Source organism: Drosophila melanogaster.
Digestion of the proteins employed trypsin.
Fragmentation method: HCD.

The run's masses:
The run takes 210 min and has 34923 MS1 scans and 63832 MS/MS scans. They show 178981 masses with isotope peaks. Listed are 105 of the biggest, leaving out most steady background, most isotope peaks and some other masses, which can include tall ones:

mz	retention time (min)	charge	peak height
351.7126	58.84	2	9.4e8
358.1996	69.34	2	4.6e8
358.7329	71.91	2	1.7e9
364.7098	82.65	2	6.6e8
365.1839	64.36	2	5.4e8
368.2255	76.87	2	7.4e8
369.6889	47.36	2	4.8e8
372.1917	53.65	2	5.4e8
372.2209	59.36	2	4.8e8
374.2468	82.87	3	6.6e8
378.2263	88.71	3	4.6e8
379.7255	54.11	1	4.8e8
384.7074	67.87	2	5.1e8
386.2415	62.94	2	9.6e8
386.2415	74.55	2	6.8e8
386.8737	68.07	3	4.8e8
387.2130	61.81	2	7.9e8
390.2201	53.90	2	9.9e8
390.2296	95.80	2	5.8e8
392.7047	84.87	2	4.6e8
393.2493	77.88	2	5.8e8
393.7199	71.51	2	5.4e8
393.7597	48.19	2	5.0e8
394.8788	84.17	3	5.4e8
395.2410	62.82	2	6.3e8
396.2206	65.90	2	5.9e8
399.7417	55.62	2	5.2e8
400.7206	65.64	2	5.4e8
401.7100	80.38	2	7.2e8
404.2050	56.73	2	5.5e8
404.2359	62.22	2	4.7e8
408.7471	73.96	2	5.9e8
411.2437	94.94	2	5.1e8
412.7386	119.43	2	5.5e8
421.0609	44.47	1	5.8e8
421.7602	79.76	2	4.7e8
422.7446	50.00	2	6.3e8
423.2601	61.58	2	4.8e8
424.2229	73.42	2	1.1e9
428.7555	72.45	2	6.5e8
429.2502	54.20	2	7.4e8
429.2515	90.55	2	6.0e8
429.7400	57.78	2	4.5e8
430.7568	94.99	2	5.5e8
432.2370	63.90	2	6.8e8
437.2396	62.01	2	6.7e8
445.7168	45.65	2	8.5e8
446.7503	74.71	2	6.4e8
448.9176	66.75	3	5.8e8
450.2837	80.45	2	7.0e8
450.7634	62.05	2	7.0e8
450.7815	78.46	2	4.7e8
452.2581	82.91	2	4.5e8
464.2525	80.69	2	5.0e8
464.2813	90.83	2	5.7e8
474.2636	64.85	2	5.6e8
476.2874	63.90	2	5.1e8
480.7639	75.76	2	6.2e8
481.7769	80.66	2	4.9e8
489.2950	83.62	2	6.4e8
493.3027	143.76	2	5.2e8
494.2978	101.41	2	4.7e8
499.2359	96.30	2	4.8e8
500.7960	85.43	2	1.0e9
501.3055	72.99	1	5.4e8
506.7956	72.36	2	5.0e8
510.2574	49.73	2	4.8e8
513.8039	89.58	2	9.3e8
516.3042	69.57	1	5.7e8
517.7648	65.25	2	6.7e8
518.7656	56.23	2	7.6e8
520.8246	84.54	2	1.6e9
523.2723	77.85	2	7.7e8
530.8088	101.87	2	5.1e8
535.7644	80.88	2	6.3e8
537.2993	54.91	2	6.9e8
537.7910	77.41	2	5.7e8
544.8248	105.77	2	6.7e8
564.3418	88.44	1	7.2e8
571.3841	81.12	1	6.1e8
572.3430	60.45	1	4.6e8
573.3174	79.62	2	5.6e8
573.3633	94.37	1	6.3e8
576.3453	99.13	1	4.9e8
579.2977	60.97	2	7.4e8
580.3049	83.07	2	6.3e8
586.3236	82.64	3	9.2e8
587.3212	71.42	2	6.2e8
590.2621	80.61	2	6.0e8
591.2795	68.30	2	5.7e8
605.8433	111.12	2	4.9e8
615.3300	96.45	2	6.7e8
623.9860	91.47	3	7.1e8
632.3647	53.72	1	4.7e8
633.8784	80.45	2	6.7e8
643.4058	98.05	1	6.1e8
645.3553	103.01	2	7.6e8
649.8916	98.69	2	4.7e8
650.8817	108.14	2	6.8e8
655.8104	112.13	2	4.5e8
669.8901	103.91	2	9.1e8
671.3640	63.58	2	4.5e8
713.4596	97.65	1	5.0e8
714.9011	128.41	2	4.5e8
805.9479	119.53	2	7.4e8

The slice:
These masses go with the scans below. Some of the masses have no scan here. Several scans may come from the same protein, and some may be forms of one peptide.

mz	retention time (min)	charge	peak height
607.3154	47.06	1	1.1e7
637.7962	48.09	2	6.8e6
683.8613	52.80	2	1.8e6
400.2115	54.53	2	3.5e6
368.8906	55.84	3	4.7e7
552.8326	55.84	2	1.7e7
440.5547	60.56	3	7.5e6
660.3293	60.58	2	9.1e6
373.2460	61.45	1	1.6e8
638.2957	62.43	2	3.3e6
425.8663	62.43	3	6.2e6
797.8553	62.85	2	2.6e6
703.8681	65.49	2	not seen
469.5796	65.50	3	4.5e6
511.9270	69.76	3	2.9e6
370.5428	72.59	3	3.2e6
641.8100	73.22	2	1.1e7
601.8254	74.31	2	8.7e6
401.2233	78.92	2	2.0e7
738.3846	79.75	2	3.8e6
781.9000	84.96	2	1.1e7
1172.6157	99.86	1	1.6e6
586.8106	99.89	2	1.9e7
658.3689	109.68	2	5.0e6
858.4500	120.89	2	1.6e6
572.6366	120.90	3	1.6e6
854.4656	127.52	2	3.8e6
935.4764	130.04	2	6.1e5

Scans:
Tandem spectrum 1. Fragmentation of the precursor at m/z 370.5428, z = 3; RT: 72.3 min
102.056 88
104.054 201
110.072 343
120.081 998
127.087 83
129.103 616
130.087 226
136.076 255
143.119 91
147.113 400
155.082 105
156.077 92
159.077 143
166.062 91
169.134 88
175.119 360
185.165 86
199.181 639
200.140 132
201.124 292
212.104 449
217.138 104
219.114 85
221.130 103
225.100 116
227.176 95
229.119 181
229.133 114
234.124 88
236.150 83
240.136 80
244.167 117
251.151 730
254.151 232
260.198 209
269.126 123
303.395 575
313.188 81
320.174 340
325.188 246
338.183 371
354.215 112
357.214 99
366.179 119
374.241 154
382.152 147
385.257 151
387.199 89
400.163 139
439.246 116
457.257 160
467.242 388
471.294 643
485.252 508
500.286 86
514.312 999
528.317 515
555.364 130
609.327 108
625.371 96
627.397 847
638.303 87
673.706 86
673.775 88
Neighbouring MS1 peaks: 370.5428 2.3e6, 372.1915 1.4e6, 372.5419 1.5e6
Sequence: LHSFPGPNIK [confident, 99%]
From: Large ribosomal subunit protein mL39 (mRpL39, Q9VUJ0)
Annotation: 147.11 -> y1, 260.20 -> y2, 374.24 -> y3, 471.29 -> y4, 236.15 -> y4++, 528.32 -> y5, 625.37 -> y6, 313.19 -> y6++, 251.15 -> b2, 338.18 -> b3, 485.25 -> b4, 129.10 -> y1-H2O, 130.09 -> y1-NH3, 357.21 -> y3-NH3, 320.17 -> b3-H2O, 467.24 -> b4-H2O, 234.12 -> b4-H2O++, 457.26 -> a4, 269.13 -> int. GPN, 325.19 -> int. PNI, 366.18 -> int. PGPN, 110.07 -> imm H, 120.08 -> imm F

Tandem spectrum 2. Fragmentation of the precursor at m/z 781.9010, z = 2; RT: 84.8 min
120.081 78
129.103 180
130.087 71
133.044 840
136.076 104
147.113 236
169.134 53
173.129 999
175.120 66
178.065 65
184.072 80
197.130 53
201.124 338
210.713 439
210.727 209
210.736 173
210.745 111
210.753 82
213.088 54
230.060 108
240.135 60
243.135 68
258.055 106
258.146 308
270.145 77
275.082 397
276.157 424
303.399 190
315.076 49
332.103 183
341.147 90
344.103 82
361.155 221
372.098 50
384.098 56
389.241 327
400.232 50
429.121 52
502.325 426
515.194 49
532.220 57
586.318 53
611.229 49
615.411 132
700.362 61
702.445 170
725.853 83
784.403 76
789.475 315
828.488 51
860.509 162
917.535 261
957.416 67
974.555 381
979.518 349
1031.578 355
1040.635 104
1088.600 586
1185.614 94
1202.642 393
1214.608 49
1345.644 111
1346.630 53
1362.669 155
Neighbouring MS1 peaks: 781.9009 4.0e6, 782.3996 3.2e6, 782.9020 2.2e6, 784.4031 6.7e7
Sequence: SIC[Carbamidomethyl]NGGGGASSILIEK [confident, 99%]
From: Acetyl-CoA acetyltransferase 1, isoform A (Acat1, Q9W3N9)
Annotation: 147.11 -> y1, 276.16 -> y2, 389.24 -> y3, 502.33 -> y4, 615.41 -> y5, 702.45 -> y6, 789.48 -> y7, 860.51 -> y8, 917.54 -> y9, 974.56 -> y10, 1031.58 -> y11, 1088.60 -> y12, 1202.64 -> y13, 1362.67 -> y14, 201.12 -> b2, 361.16 -> b3, 532.22 -> b5, 129.10 -> y1-H2O, 130.09 -> y1-NH3, 258.15 -> y2-H2O, 1185.61 -> y13-NH3, 1345.64 -> y14-NH3, 515.19 -> b5-NH3, 173.13 -> a2, 243.14 -> int. IE, 275.08 -> int. C[Carbamidomethyl]N, 332.10 -> int. C[Carbamidomethyl]NG, 133.04 -> imm C(cam)

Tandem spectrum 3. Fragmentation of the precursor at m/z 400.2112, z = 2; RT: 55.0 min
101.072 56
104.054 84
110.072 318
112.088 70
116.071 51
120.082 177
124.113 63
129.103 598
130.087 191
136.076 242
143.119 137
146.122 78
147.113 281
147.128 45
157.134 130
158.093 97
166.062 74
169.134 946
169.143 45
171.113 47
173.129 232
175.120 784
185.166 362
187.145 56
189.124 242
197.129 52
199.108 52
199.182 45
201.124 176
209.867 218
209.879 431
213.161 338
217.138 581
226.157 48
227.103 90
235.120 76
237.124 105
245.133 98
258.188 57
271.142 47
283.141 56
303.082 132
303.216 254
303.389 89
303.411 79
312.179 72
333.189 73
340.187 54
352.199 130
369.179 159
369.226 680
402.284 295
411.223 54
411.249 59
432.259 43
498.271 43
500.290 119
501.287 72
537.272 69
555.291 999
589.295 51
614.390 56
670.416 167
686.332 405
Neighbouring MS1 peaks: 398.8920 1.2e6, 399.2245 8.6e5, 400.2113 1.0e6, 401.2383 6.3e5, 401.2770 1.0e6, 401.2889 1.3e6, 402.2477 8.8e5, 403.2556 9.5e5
Sequence: LMGEPPR [confident, 99%]
From: RH64870p (Ucp4A, Q9VX14)
Annotation: 175.12 -> y1, 369.23 -> y3, 498.27 -> y4, 555.29 -> y5, 686.33 -> y6, 245.13 -> b2, 158.09 -> y1-NH3, 352.20 -> y3-NH3, 217.14 -> a2, 104.05 -> imm M, 112.09 -> imm R-NH3

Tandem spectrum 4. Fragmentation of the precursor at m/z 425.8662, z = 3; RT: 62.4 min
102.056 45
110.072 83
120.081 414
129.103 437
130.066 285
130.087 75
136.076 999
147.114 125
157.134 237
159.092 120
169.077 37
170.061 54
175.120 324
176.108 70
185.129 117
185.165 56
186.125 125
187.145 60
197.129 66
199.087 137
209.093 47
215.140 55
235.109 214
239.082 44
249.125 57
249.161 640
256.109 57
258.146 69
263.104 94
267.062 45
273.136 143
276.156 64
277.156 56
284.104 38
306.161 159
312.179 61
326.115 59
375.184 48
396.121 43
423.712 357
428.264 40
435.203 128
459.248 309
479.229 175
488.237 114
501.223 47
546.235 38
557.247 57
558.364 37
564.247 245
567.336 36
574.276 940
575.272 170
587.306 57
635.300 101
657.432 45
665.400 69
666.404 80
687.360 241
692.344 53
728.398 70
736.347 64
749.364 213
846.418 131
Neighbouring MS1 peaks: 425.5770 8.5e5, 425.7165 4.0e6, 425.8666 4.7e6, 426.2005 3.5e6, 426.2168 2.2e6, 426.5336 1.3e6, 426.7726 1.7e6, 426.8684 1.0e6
Sequence: NWEPGKEEMR [confident, 99%]
From: Large ribosomal subunit protein mL39 (mRpL39, Q9VUJ0)
Annotation: 175.12 -> y1, 306.16 -> y2, 435.20 -> y3, 564.25 -> y4, 692.34 -> y5, 749.36 -> y6, 375.18 -> y6++, 846.42 -> y7, 423.71 -> y7++, 488.24 -> y8++, 546.24 -> y4-H2O, 479.23 -> y8-H2O++, 284.10 -> b2-NH3, 273.14 -> a2, 102.06 -> imm E, 159.09 -> imm W

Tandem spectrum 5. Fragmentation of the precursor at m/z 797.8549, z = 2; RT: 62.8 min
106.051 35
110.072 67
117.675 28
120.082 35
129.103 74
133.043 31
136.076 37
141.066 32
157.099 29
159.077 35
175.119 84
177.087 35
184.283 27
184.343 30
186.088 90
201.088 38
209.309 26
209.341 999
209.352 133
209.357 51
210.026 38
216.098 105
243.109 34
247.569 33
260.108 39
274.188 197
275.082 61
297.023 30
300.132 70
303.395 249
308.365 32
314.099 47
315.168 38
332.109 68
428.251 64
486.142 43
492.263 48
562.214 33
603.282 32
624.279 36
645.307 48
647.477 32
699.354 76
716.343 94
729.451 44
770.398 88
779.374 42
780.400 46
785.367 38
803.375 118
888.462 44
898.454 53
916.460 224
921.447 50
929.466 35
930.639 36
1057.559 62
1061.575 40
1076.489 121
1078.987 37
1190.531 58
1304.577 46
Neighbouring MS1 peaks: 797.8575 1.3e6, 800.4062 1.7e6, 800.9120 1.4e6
Sequence: KGELGC[Carbamidomethyl]ASIC[Carbamidomethyl]NGGGGAS [confident, 99%]
From: Acetyl-CoA acetyltransferase 1, isoform A (Acat1, Q9W3N9)
Annotation: 106.05 -> y1, 177.09 -> y2, 315.17 -> b3, 428.25 -> b4, 645.31 -> b6, 716.34 -> b7, 803.38 -> b8, 916.46 -> b9, 1076.49 -> b10, 1190.53 -> b11, 624.28 -> b12++, 1304.58 -> b13, 159.08 -> y2-H2O, 216.10 -> y3-H2O, 785.37 -> b8-H2O, 898.45 -> b9-H2O, 888.46 -> a9, 186.09 -> int. GGA, 243.11 -> int. GGGA, 133.04 -> imm C(cam)

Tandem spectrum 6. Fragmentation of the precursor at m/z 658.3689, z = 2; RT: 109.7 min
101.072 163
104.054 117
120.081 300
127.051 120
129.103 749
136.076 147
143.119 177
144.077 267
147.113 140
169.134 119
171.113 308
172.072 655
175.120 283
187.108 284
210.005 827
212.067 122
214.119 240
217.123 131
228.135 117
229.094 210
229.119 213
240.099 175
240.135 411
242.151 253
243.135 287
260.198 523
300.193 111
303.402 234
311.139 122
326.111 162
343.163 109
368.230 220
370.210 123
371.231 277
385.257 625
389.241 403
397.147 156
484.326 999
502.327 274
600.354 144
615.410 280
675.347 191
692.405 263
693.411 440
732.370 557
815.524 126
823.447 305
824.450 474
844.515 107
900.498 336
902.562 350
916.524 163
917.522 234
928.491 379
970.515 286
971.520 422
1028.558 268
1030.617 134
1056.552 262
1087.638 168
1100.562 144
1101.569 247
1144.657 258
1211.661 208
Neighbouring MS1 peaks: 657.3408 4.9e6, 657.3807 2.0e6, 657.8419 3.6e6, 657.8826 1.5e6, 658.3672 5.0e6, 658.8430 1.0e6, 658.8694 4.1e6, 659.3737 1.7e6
Sequence: NGGGGASSILIEKL [confident, 99%]
From: Acetyl-CoA acetyltransferase 1, isoform A (Acat1, Q9W3N9)
Annotation: 260.20 -> y2, 389.24 -> y3, 502.33 -> y4, 615.41 -> y5, 815.52 -> y7, 902.56 -> y8, 1030.62 -> y10, 1087.64 -> y11, 1144.66 -> y12, 172.07 -> b2, 229.09 -> b3, 371.23 -> y3-H2O, 212.07 -> b3-NH3, 326.11 -> b5-NH3, 397.15 -> b6-NH3, 144.08 -> a2

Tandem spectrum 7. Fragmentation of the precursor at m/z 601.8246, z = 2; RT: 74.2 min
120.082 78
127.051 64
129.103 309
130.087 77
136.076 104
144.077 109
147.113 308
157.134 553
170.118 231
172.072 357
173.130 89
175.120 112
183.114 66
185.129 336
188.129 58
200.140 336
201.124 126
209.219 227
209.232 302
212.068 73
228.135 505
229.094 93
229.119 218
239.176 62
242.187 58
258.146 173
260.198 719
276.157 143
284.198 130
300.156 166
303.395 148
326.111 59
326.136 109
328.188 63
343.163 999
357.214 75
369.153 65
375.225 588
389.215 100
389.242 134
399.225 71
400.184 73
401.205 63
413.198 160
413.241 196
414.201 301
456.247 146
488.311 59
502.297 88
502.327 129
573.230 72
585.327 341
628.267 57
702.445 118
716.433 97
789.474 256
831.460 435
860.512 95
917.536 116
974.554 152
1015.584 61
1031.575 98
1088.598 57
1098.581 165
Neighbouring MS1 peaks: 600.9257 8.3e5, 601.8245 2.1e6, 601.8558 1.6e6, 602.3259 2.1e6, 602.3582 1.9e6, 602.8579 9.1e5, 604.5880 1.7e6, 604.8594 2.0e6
Compared with scan 6, this peptide measures about 113.09 Da lighter. Recurring here: scan 6's b2 and b3. Shifted by that mass: that scan's y2 to 147.11 (y1 here), y3 to 276.16 (y2 here), y4 to 389.24 (y3 here), y5 to 502.33 (y4 here), y7 to 702.45 (y6 here).
Sequence: NGGGGASSILIEK [confident, 99%]
From: Acetyl-CoA acetyltransferase 1, isoform A (Acat1, Q9W3N9)
Annotation: 147.11 -> y1, 276.16 -> y2, 389.24 -> y3, 502.33 -> y4, 702.45 -> y6, 789.47 -> y7, 860.51 -> y8, 917.54 -> y9, 974.55 -> y10, 1031.58 -> y11, 1088.60 -> y12, 172.07 -> b2, 229.09 -> b3, 129.10 -> y1-H2O, 130.09 -> y1-NH3, 258.15 -> y2-H2O, 212.07 -> b3-NH3, 326.11 -> b5-NH3, 144.08 -> a2

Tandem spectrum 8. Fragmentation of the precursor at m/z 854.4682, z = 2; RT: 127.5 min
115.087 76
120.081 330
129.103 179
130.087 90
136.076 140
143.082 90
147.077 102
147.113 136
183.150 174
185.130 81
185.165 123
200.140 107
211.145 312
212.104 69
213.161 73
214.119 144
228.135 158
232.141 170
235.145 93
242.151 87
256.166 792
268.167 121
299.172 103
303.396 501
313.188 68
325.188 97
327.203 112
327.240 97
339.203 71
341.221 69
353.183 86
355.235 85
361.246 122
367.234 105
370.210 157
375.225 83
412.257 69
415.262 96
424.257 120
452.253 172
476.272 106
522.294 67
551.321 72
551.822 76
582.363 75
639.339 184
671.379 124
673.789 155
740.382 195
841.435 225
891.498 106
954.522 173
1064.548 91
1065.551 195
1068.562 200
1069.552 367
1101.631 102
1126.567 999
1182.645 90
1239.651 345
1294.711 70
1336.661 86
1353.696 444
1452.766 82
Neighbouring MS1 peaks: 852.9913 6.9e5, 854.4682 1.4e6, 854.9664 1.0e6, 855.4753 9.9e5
Sequence: AALVNLGDLTTYDTIK [confident, 99%]
From: RH64870p (Ucp4A, Q9VX14)
Annotation: 147.11 -> y1, 361.25 -> y3, 476.27 -> y4, 639.34 -> y5, 740.38 -> y6, 841.44 -> y7, 954.52 -> y8, 1069.55 -> y9, 1126.57 -> y10, 1239.65 -> y11, 1353.70 -> y12, 1452.77 -> y13, 143.08 -> b2, 256.17 -> b3, 355.24 -> b4, 582.36 -> b6, 129.10 -> y1-H2O, 130.09 -> y1-NH3, 1336.66 -> y12-NH3, 452.25 -> b5-NH3, 115.09 -> a2, 327.24 -> a4, 185.13 -> int. AL, 185.17 -> int. LV-CO, 200.14 -> int. NL-CO, 213.16 -> int. LV, 214.12 -> int. VN, 228.14 -> int. NL, 327.20 -> int. LVN, 136.08 -> imm Y

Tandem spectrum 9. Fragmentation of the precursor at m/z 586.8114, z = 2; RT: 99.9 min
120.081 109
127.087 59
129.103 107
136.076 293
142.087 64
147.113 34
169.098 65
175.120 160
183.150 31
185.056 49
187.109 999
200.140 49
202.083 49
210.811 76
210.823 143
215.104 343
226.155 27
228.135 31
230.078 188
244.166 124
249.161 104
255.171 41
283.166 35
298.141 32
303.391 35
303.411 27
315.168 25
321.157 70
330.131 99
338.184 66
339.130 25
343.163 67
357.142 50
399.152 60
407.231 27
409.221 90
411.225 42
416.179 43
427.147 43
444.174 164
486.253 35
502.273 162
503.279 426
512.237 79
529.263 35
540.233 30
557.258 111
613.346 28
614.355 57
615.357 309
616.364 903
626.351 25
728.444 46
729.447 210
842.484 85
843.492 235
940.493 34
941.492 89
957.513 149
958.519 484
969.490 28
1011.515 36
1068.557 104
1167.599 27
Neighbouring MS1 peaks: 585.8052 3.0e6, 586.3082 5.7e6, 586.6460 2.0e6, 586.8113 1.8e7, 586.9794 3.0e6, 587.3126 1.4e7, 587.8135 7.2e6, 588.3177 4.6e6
Sequence: DVDNLQGQRK [fairly confident, 90%]
From: Uncharacterized protein (Dmel\CG33235, Q7KV35)
Annotation: 147.11 -> y1, 729.45 -> y6, 843.49 -> y7, 958.52 -> y8, 215.10 -> b2, 330.13 -> b3, 444.17 -> b4, 557.26 -> b5, 129.10 -> y1-H2O, 940.49 -> y8-H2O, 941.49 -> y8-NH3, 427.15 -> b4-NH3, 540.23 -> b5-NH3, 187.11 -> a2, 416.18 -> a4, 529.26 -> a5, 200.14 -> int. NL-CO, 202.08 -> int. DN-CO, 228.14 -> int. NL, 230.08 -> int. DN, 343.16 -> int. DNL

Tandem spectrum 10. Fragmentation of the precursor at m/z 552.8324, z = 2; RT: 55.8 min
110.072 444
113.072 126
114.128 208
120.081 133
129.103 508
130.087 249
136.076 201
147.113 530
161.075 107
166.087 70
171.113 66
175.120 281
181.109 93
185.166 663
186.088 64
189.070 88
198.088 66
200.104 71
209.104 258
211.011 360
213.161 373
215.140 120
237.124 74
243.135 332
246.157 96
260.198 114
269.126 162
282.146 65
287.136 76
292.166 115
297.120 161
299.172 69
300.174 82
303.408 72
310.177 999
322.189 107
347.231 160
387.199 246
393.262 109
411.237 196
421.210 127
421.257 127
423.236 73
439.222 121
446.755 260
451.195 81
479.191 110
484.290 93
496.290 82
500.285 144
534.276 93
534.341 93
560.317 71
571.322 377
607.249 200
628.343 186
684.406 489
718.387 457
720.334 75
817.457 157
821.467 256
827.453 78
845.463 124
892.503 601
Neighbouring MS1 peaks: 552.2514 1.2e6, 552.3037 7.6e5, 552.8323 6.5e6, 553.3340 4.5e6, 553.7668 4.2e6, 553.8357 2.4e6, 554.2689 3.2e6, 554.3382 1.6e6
Sequence: LVAHLSHSLK [confident, 99%]
From: Acetyl-CoA acetyltransferase 1, isoform A (Acat1, Q9W3N9)
Annotation: 147.11 -> y1, 260.20 -> y2, 347.23 -> y3, 484.29 -> y4, 571.32 -> y5, 684.41 -> y6, 821.47 -> y7, 411.24 -> y7++, 892.50 -> y8, 446.76 -> y8++, 496.29 -> y9++, 213.16 -> b2, 421.26 -> b4, 534.34 -> b5, 845.46 -> b8, 423.24 -> b8++, 129.10 -> y1-H2O, 130.09 -> y1-NH3, 827.45 -> b8-H2O, 185.17 -> a2, 393.26 -> a4, 171.11 -> int. VA, 181.11 -> int. AH-CO, 209.10 -> int. AH, 322.19 -> int. AHL, 110.07 -> imm H

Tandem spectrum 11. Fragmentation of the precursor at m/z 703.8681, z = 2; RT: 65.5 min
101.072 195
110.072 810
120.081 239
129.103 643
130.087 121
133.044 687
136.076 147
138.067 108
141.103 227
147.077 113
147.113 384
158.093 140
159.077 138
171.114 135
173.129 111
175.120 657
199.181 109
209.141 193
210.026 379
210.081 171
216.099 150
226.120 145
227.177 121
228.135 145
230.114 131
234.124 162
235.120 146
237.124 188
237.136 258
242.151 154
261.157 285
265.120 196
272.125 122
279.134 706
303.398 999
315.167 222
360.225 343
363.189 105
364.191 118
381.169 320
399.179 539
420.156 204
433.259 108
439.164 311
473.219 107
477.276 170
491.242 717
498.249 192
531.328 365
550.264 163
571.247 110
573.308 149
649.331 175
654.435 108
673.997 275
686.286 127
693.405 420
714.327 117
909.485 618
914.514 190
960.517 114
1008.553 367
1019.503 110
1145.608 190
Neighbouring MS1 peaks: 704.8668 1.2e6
Sequence: NFHVSEPHVVNK [confident, 99%]
From: Large ribosomal subunit protein mL39 (mRpL39, Q9VUJ0)
Annotation: 147.11 -> y1, 261.16 -> y2, 360.23 -> y3, 693.41 -> y6, 909.49 -> y8, 1008.55 -> y9, 1145.61 -> y10, 573.31 -> y10++, 399.18 -> b3, 498.25 -> b4, 714.33 -> b6, 129.10 -> y1-H2O, 130.09 -> y1-NH3, 381.17 -> b3-H2O, 234.12 -> a2, 433.26 -> int. PHVV, 110.07 -> imm H, 120.08 -> imm F

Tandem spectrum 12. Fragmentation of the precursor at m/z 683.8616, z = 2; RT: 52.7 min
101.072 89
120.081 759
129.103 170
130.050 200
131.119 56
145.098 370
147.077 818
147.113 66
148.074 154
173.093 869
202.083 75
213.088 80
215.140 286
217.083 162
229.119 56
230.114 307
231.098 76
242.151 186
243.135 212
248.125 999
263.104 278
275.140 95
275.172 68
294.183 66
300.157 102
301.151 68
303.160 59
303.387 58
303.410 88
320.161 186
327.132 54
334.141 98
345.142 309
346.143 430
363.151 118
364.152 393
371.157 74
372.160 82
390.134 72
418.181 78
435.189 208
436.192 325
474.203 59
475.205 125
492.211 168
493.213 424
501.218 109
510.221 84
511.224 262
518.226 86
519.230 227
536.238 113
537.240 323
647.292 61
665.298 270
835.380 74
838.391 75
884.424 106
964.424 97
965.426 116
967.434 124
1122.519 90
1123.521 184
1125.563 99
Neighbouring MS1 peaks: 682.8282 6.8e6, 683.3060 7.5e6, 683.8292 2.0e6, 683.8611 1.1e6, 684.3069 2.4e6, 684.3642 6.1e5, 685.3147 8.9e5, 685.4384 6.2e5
Sequence: LQIQGEGAAHSAGK [fairly confident, 90%]
From: RH64870p (Ucp4A, Q9VX14)
Annotation: 147.11 -> y1, 275.17 -> y3, 884.42 -> y10, 1125.56 -> y12, 242.15 -> b2, 129.10 -> y1-H2O, 101.07 -> imm Q

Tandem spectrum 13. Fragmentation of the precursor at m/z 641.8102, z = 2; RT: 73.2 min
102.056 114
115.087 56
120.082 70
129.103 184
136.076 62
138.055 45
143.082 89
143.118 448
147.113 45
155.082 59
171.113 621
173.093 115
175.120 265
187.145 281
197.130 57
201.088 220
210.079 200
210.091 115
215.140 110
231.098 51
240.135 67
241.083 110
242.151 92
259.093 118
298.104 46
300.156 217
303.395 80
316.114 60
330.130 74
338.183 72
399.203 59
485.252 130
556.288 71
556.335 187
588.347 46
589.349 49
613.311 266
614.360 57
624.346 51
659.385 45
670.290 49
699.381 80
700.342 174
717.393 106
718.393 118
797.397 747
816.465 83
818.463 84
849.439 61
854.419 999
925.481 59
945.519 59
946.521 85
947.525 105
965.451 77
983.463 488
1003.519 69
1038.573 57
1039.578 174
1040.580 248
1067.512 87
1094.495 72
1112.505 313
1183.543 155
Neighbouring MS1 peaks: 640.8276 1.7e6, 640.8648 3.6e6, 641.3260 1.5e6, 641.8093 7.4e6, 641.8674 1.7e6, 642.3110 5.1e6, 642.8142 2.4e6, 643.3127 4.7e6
Sequence: VAEEGPSGAFYR [confident, 99%]
From: Large ribosomal subunit protein mL39 (mRpL39, Q9VUJ0)
Annotation: 175.12 -> y1, 338.18 -> y2, 485.25 -> y3, 556.29 -> y4, 613.31 -> y5, 700.34 -> y6, 797.40 -> y7, 399.20 -> y7++, 854.42 -> y8, 983.46 -> y9, 1112.51 -> y10, 1183.54 -> y11, 171.11 -> b2, 300.16 -> b3, 965.45 -> y9-H2O, 1094.50 -> y10-H2O, 143.12 -> a2, 155.08 -> int. GP, 173.09 -> int. AE-CO, 201.09 -> int. AE, 231.10 -> int. EE-CO, 241.08 -> int. EE-H2O, 259.09 -> int. EE, 298.10 -> int. EEG-H2O, 316.11 -> int. EEG, 330.13 -> int. AEE, 102.06 -> imm E, 120.08 -> imm F, 136.08 -> imm Y

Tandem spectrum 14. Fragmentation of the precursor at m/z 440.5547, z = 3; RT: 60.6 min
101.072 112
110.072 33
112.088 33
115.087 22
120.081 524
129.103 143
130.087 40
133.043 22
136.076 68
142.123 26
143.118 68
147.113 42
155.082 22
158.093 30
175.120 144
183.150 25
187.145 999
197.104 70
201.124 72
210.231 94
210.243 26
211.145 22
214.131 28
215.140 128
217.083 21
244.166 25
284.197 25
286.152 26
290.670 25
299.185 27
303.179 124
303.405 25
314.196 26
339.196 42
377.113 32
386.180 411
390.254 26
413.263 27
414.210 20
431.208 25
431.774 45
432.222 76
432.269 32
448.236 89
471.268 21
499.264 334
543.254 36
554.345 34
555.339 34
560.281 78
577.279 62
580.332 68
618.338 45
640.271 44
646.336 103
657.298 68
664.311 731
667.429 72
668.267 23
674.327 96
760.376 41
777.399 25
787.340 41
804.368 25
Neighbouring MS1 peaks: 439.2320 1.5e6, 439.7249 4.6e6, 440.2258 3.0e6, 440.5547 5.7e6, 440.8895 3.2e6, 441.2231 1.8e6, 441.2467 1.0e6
Sequence: RNDLFNQEQR [confident, 99%]
From: Large ribosomal subunit protein mL39 (mRpL39, Q9VUJ0)
Annotation: 175.12 -> y1, 303.18 -> y2, 432.22 -> y3, 560.28 -> y4, 674.33 -> y5, 386.18 -> b3, 499.26 -> b4, 646.34 -> b5, 760.38 -> b6, 158.09 -> y1-NH3, 286.15 -> y2-NH3, 414.21 -> y3-H2O, 543.25 -> y4-NH3, 657.30 -> y5-NH3, 804.37 -> y6-NH3, 471.27 -> a4, 618.34 -> a5, 101.07 -> imm Q, 112.09 -> imm R-NH3, 120.08 -> imm F

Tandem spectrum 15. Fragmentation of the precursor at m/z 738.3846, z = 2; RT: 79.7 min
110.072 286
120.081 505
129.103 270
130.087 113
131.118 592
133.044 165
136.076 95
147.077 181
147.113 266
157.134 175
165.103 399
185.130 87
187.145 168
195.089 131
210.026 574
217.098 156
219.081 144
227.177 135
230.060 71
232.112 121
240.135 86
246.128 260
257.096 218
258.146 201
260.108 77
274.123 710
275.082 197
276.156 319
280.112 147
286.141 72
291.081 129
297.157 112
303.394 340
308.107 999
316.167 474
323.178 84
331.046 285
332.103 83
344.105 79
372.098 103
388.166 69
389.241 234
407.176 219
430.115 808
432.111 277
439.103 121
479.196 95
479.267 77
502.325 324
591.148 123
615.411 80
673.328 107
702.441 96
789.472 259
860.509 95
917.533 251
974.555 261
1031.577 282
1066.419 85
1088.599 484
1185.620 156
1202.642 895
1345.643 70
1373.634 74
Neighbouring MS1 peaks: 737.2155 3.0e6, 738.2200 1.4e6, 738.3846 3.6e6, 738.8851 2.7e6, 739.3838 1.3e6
Against scan 2, this peptide measures about 87.03 Da lighter. The peaks in common include scan 2's y6, y7, y8, y9, y10, y11, y12 and y13. Moved by the same mass: scan 2's b3 to 274.12 (b2 here).
Sequence: IC[Carbamidomethyl]NGGGGASSILIEK [confident, 99%]
From: Acetyl-CoA acetyltransferase 1, isoform A (Acat1, Q9W3N9)
Annotation: 147.11 -> y1, 276.16 -> y2, 389.24 -> y3, 502.33 -> y4, 615.41 -> y5, 702.44 -> y6, 789.47 -> y7, 860.51 -> y8, 917.53 -> y9, 974.56 -> y10, 1031.58 -> y11, 1088.60 -> y12, 1202.64 -> y13, 274.12 -> b2, 388.17 -> b3, 129.10 -> y1-H2O, 130.09 -> y1-NH3, 258.15 -> y2-H2O, 479.27 -> y10-NH3++, 1185.62 -> y13-NH3, 1345.64 -> y14-NH3, 673.33 -> y14-NH3++, 246.13 -> a2, 332.10 -> int. C[Carbamidomethyl]NG, 133.04 -> imm C(cam)

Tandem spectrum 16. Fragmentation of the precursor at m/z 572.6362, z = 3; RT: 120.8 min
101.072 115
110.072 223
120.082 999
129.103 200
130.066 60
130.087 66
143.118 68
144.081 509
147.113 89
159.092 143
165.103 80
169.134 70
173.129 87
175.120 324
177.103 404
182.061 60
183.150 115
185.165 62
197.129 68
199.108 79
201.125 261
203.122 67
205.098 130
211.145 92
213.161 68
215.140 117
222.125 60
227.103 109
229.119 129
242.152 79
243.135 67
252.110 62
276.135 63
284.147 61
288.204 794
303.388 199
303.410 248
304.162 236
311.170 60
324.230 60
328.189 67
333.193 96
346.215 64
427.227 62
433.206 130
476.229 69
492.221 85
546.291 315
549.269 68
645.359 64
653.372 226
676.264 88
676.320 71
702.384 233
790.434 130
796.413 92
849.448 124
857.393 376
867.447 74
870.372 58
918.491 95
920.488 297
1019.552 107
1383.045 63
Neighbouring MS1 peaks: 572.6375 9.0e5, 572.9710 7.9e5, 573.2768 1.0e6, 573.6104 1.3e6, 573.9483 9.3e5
Sequence: GFQLNHVAFGVLEER [confident, 99%]
From: Large ribosomal subunit protein mL39 (mRpL39, Q9VUJ0)
Annotation: 175.12 -> y1, 304.16 -> y2, 433.21 -> y3, 546.29 -> y4, 645.36 -> y5, 702.38 -> y6, 849.45 -> y7, 920.49 -> y8, 1019.55 -> y9, 205.10 -> b2, 796.41 -> b7, 867.45 -> b8, 177.10 -> a2, 276.14 -> int. AFG, 101.07 -> imm Q, 110.07 -> imm H, 120.08 -> imm F

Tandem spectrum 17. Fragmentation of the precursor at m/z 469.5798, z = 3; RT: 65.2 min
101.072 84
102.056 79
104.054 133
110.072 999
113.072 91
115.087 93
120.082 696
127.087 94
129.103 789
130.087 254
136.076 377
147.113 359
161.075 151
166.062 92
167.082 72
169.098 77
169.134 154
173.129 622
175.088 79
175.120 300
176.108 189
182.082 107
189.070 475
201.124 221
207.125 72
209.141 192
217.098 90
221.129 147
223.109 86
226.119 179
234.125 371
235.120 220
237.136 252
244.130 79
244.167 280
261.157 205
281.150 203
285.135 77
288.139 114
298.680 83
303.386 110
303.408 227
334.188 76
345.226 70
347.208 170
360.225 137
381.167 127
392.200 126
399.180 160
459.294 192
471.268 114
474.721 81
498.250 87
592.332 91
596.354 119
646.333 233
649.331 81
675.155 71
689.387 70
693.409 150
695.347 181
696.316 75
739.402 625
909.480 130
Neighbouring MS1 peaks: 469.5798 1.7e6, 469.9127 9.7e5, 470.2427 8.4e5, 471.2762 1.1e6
The same neutral mass as scan 11, in a different charge state and at about the same time. The peaks in common include scan 11's b3, b4, y1, y2, y3, y6 and y8.
Sequence: NFHVSEPHVVNK [confident, 99%]
From: Large ribosomal subunit protein mL39 (mRpL39, Q9VUJ0)
Annotation: 147.11 -> y1, 261.16 -> y2, 360.23 -> y3, 459.29 -> y4, 596.35 -> y5, 298.68 -> y5++, 693.41 -> y6, 347.21 -> y6++, 909.48 -> y8, 399.18 -> b3, 498.25 -> b4, 474.72 -> b8++, 129.10 -> y1-H2O, 130.09 -> y1-NH3, 244.13 -> y2-NH3, 381.17 -> b3-H2O, 696.32 -> b6-H2O, 234.13 -> a2, 334.19 -> int. PHV, 102.06 -> imm E, 110.07 -> imm H, 120.08 -> imm F

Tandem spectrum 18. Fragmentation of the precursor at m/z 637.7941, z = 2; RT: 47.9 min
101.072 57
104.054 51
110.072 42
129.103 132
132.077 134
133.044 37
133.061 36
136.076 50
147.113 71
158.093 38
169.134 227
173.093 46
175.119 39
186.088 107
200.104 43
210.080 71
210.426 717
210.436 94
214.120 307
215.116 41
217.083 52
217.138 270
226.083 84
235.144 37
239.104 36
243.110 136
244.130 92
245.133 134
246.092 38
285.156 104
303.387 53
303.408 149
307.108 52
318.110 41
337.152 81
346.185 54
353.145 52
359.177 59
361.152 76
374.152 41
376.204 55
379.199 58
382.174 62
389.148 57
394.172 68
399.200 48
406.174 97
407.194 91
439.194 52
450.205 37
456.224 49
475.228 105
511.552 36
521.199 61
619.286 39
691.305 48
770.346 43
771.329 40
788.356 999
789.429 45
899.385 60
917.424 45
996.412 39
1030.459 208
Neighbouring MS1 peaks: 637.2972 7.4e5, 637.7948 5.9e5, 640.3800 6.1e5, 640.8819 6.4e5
Sequence: IMNQPTDENGR [confident, 99%]
From: RH64870p (Ucp4A, Q9VX14)
Annotation: 175.12 -> y1, 346.19 -> y3, 475.23 -> y4, 691.31 -> y6, 788.36 -> y7, 1030.46 -> y9, 245.13 -> b2, 359.18 -> b3, 158.09 -> y1-NH3, 215.12 -> y2-NH3, 337.15 -> y6-H2O++, 770.35 -> y7-H2O, 771.33 -> y7-NH3, 899.39 -> y8-NH3, 217.14 -> a2, 374.15 -> int. MNQ, 101.07 -> imm Q, 104.05 -> imm M

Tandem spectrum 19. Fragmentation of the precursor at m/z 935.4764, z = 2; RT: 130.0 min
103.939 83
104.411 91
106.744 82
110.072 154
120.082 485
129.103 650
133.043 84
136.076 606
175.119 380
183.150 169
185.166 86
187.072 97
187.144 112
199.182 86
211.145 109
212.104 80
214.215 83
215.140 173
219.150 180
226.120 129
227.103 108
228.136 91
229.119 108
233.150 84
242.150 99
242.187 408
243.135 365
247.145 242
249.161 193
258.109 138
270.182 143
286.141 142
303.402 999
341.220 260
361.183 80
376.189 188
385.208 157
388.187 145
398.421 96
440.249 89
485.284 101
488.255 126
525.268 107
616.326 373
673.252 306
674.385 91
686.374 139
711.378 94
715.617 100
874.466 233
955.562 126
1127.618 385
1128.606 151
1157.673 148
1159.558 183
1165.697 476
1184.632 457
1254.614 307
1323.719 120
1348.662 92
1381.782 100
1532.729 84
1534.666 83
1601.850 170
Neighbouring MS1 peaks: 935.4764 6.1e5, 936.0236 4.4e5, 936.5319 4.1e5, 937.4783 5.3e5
Sequence: FVEFYGPGVAELSIADR [fairly confident, 90%]
From: Cytoplasmic aconitate hydratase (C7LA95)
Annotation: 175.12 -> y1, 361.18 -> y3, 674.39 -> y6, 874.47 -> y8, 1127.62 -> y11, 1184.63 -> y12, 247.15 -> b2, 376.19 -> b3, 219.15 -> a2, 212.10 -> int. GPG, 228.14 -> int. GVA, 120.08 -> imm F, 136.08 -> imm Y

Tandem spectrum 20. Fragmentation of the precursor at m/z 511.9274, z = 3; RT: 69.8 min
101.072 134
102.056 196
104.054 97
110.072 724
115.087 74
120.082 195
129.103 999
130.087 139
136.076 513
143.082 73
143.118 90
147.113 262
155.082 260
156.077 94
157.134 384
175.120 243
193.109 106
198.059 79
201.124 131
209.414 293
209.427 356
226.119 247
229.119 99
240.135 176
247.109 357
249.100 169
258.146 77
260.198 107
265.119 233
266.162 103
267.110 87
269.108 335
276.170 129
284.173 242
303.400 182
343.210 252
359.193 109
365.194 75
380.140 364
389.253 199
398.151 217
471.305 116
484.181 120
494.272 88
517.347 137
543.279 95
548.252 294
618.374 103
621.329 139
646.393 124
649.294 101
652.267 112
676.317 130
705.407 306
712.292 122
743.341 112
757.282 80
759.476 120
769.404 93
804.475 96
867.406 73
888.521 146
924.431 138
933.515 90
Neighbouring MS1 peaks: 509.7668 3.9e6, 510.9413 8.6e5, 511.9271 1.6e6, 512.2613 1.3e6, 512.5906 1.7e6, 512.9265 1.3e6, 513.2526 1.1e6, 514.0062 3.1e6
Sequence: QGSNDVEVSFKPAR [fairly confident, 90%]
From: Cytoplasmic aconitate hydratase (C7LA95)
Annotation: 175.12 -> y1, 343.21 -> y3, 471.31 -> y4, 618.37 -> y5, 705.41 -> y6, 804.48 -> y7, 933.52 -> y8, 484.18 -> b5-H2O, 712.29 -> b7-H2O, 101.07 -> a1, 102.06 -> imm E, 120.08 -> imm F
Further peaks fit a co-eluting peptide: EYSEHELEKITR, 3+, precursor 511.92. Ions: 276.17 -> y2, 389.25 -> y3, 517.35 -> y4, 646.39 -> y5, 759.48 -> y6, 888.52 -> y7

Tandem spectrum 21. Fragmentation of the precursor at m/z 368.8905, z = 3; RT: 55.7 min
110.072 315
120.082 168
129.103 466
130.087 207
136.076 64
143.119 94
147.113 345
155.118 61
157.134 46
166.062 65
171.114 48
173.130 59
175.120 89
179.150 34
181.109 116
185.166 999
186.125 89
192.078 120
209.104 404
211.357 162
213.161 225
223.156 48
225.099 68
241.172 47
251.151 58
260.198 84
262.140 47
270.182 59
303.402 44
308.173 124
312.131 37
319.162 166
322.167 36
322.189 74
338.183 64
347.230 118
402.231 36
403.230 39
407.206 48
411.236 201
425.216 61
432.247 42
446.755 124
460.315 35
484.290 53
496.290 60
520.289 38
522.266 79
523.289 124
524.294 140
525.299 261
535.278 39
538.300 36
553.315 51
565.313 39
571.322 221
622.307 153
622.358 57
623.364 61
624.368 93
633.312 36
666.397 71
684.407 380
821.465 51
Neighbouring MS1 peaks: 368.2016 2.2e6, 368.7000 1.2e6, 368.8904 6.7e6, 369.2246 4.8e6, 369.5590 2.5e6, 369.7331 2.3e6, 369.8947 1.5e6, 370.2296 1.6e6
Same neutral mass as scan 10, at another charge and at about the same time. Recurring here: scan 10's y3, y4, y5, y6, y7, y7++, y8++ and y9++.
Sequence: LVAHLSHSLK [confident, 99%]
From: Acetyl-CoA acetyltransferase 1, isoform A (Acat1, Q9W3N9)
Annotation: 147.11 -> y1, 260.20 -> y2, 347.23 -> y3, 484.29 -> y4, 571.32 -> y5, 684.41 -> y6, 821.47 -> y7, 411.24 -> y7++, 446.76 -> y8++, 496.29 -> y9++, 213.16 -> b2, 129.10 -> y1-H2O, 130.09 -> y1-NH3, 553.32 -> y5-H2O, 666.40 -> y6-H2O, 402.23 -> y7-H2O++, 185.17 -> a2, 143.12 -> int. VA-CO, 171.11 -> int. VA, 181.11 -> int. AH-CO, 209.10 -> int. AH, 223.16 -> int. HL-CO, 225.10 -> int. SH, 251.15 -> int. HL, 308.17 -> int. VAH, 312.13 -> int. SHS, 322.19 -> int. AHL, 338.18 -> int. HLS, 425.22 -> int. LSHS, 110.07 -> imm H

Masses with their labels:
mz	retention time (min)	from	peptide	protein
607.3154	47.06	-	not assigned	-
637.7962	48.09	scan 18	IMNQPTDENGR	Ucp4A
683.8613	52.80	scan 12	LQIQGEGAAHSAGK	Ucp4A
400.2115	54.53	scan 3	LMGEPPR	Ucp4A
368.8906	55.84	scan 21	LVAHLSHSLK	Acat1
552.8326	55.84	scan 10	LVAHLSHSLK	Acat1
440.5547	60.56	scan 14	RNDLFNQEQR	mRpL39
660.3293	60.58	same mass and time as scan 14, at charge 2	RNDLFNQEQR	mRpL39
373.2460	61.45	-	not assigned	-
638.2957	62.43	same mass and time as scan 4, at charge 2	NWEPGKEEMR	mRpL39
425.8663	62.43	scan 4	NWEPGKEEMR	mRpL39
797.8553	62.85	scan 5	KGELGC[Carbamidomethyl]ASIC[Carbamidomethyl]NGGGGAS	Acat1
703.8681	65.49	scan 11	NFHVSEPHVVNK	mRpL39
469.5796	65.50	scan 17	NFHVSEPHVVNK	mRpL39
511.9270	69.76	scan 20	QGSNDVEVSFKPAR	Cytoplasmic aconitate hydratase (C7LA95)
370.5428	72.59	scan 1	LHSFPGPNIK	mRpL39
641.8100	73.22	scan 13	VAEEGPSGAFYR	mRpL39
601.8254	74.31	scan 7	NGGGGASSILIEK	Acat1
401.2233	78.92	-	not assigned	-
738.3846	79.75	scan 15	IC[Carbamidomethyl]NGGGGASSILIEK	Acat1
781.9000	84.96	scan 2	SIC[Carbamidomethyl]NGGGGASSILIEK	Acat1
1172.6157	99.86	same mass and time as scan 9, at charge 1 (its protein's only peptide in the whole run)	DVDNLQGQRK	Uncharacterized protein (Q7KV35) (rests on one peptide)
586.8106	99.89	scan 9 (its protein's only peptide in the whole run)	DVDNLQGQRK	Uncharacterized protein (Q7KV35) (rests on one peptide)
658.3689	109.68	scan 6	NGGGGASSILIEKL	Acat1
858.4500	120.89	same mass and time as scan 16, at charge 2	GFQLNHVAFGVLEER	mRpL39
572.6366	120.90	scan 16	GFQLNHVAFGVLEER	mRpL39
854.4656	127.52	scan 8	AALVNLGDLTTYDTIK	Ucp4A
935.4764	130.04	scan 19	FVEFYGPGVAELSIADR	Cytoplasmic aconitate hydratase (C7LA95)

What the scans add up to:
- Scans 1, 4, 11, 13, 14, 16 and 17: 6 peptides of Large ribosomal subunit protein mL39 (mRpL39, Q9VUJ0). These scans cover residues 37-46, 122-133, 159-168, 182-191, 276-287 and 296-310 of its 333 residues.
- Scans 2, 5, 6, 7, 10, 15 and 21: 6 peptides of Acetyl-CoA acetyltransferase 1, isoform A (Acat1, Q9W3N9). These scans cover residues 377-410 of its 410 residues.
- Scans 3, 8, 12 and 18: 4 peptides of RH64870p (Ucp4A, Q9VX14). These scans cover residues 68-81, 180-186, 217-232 and 273-283 of its 340 residues.
- Scans 19 and 20: 2 peptides of Cytoplasmic aconitate hydratase (C7LA95). These scans cover residues 106-119 and 319-335 of its 932 residues.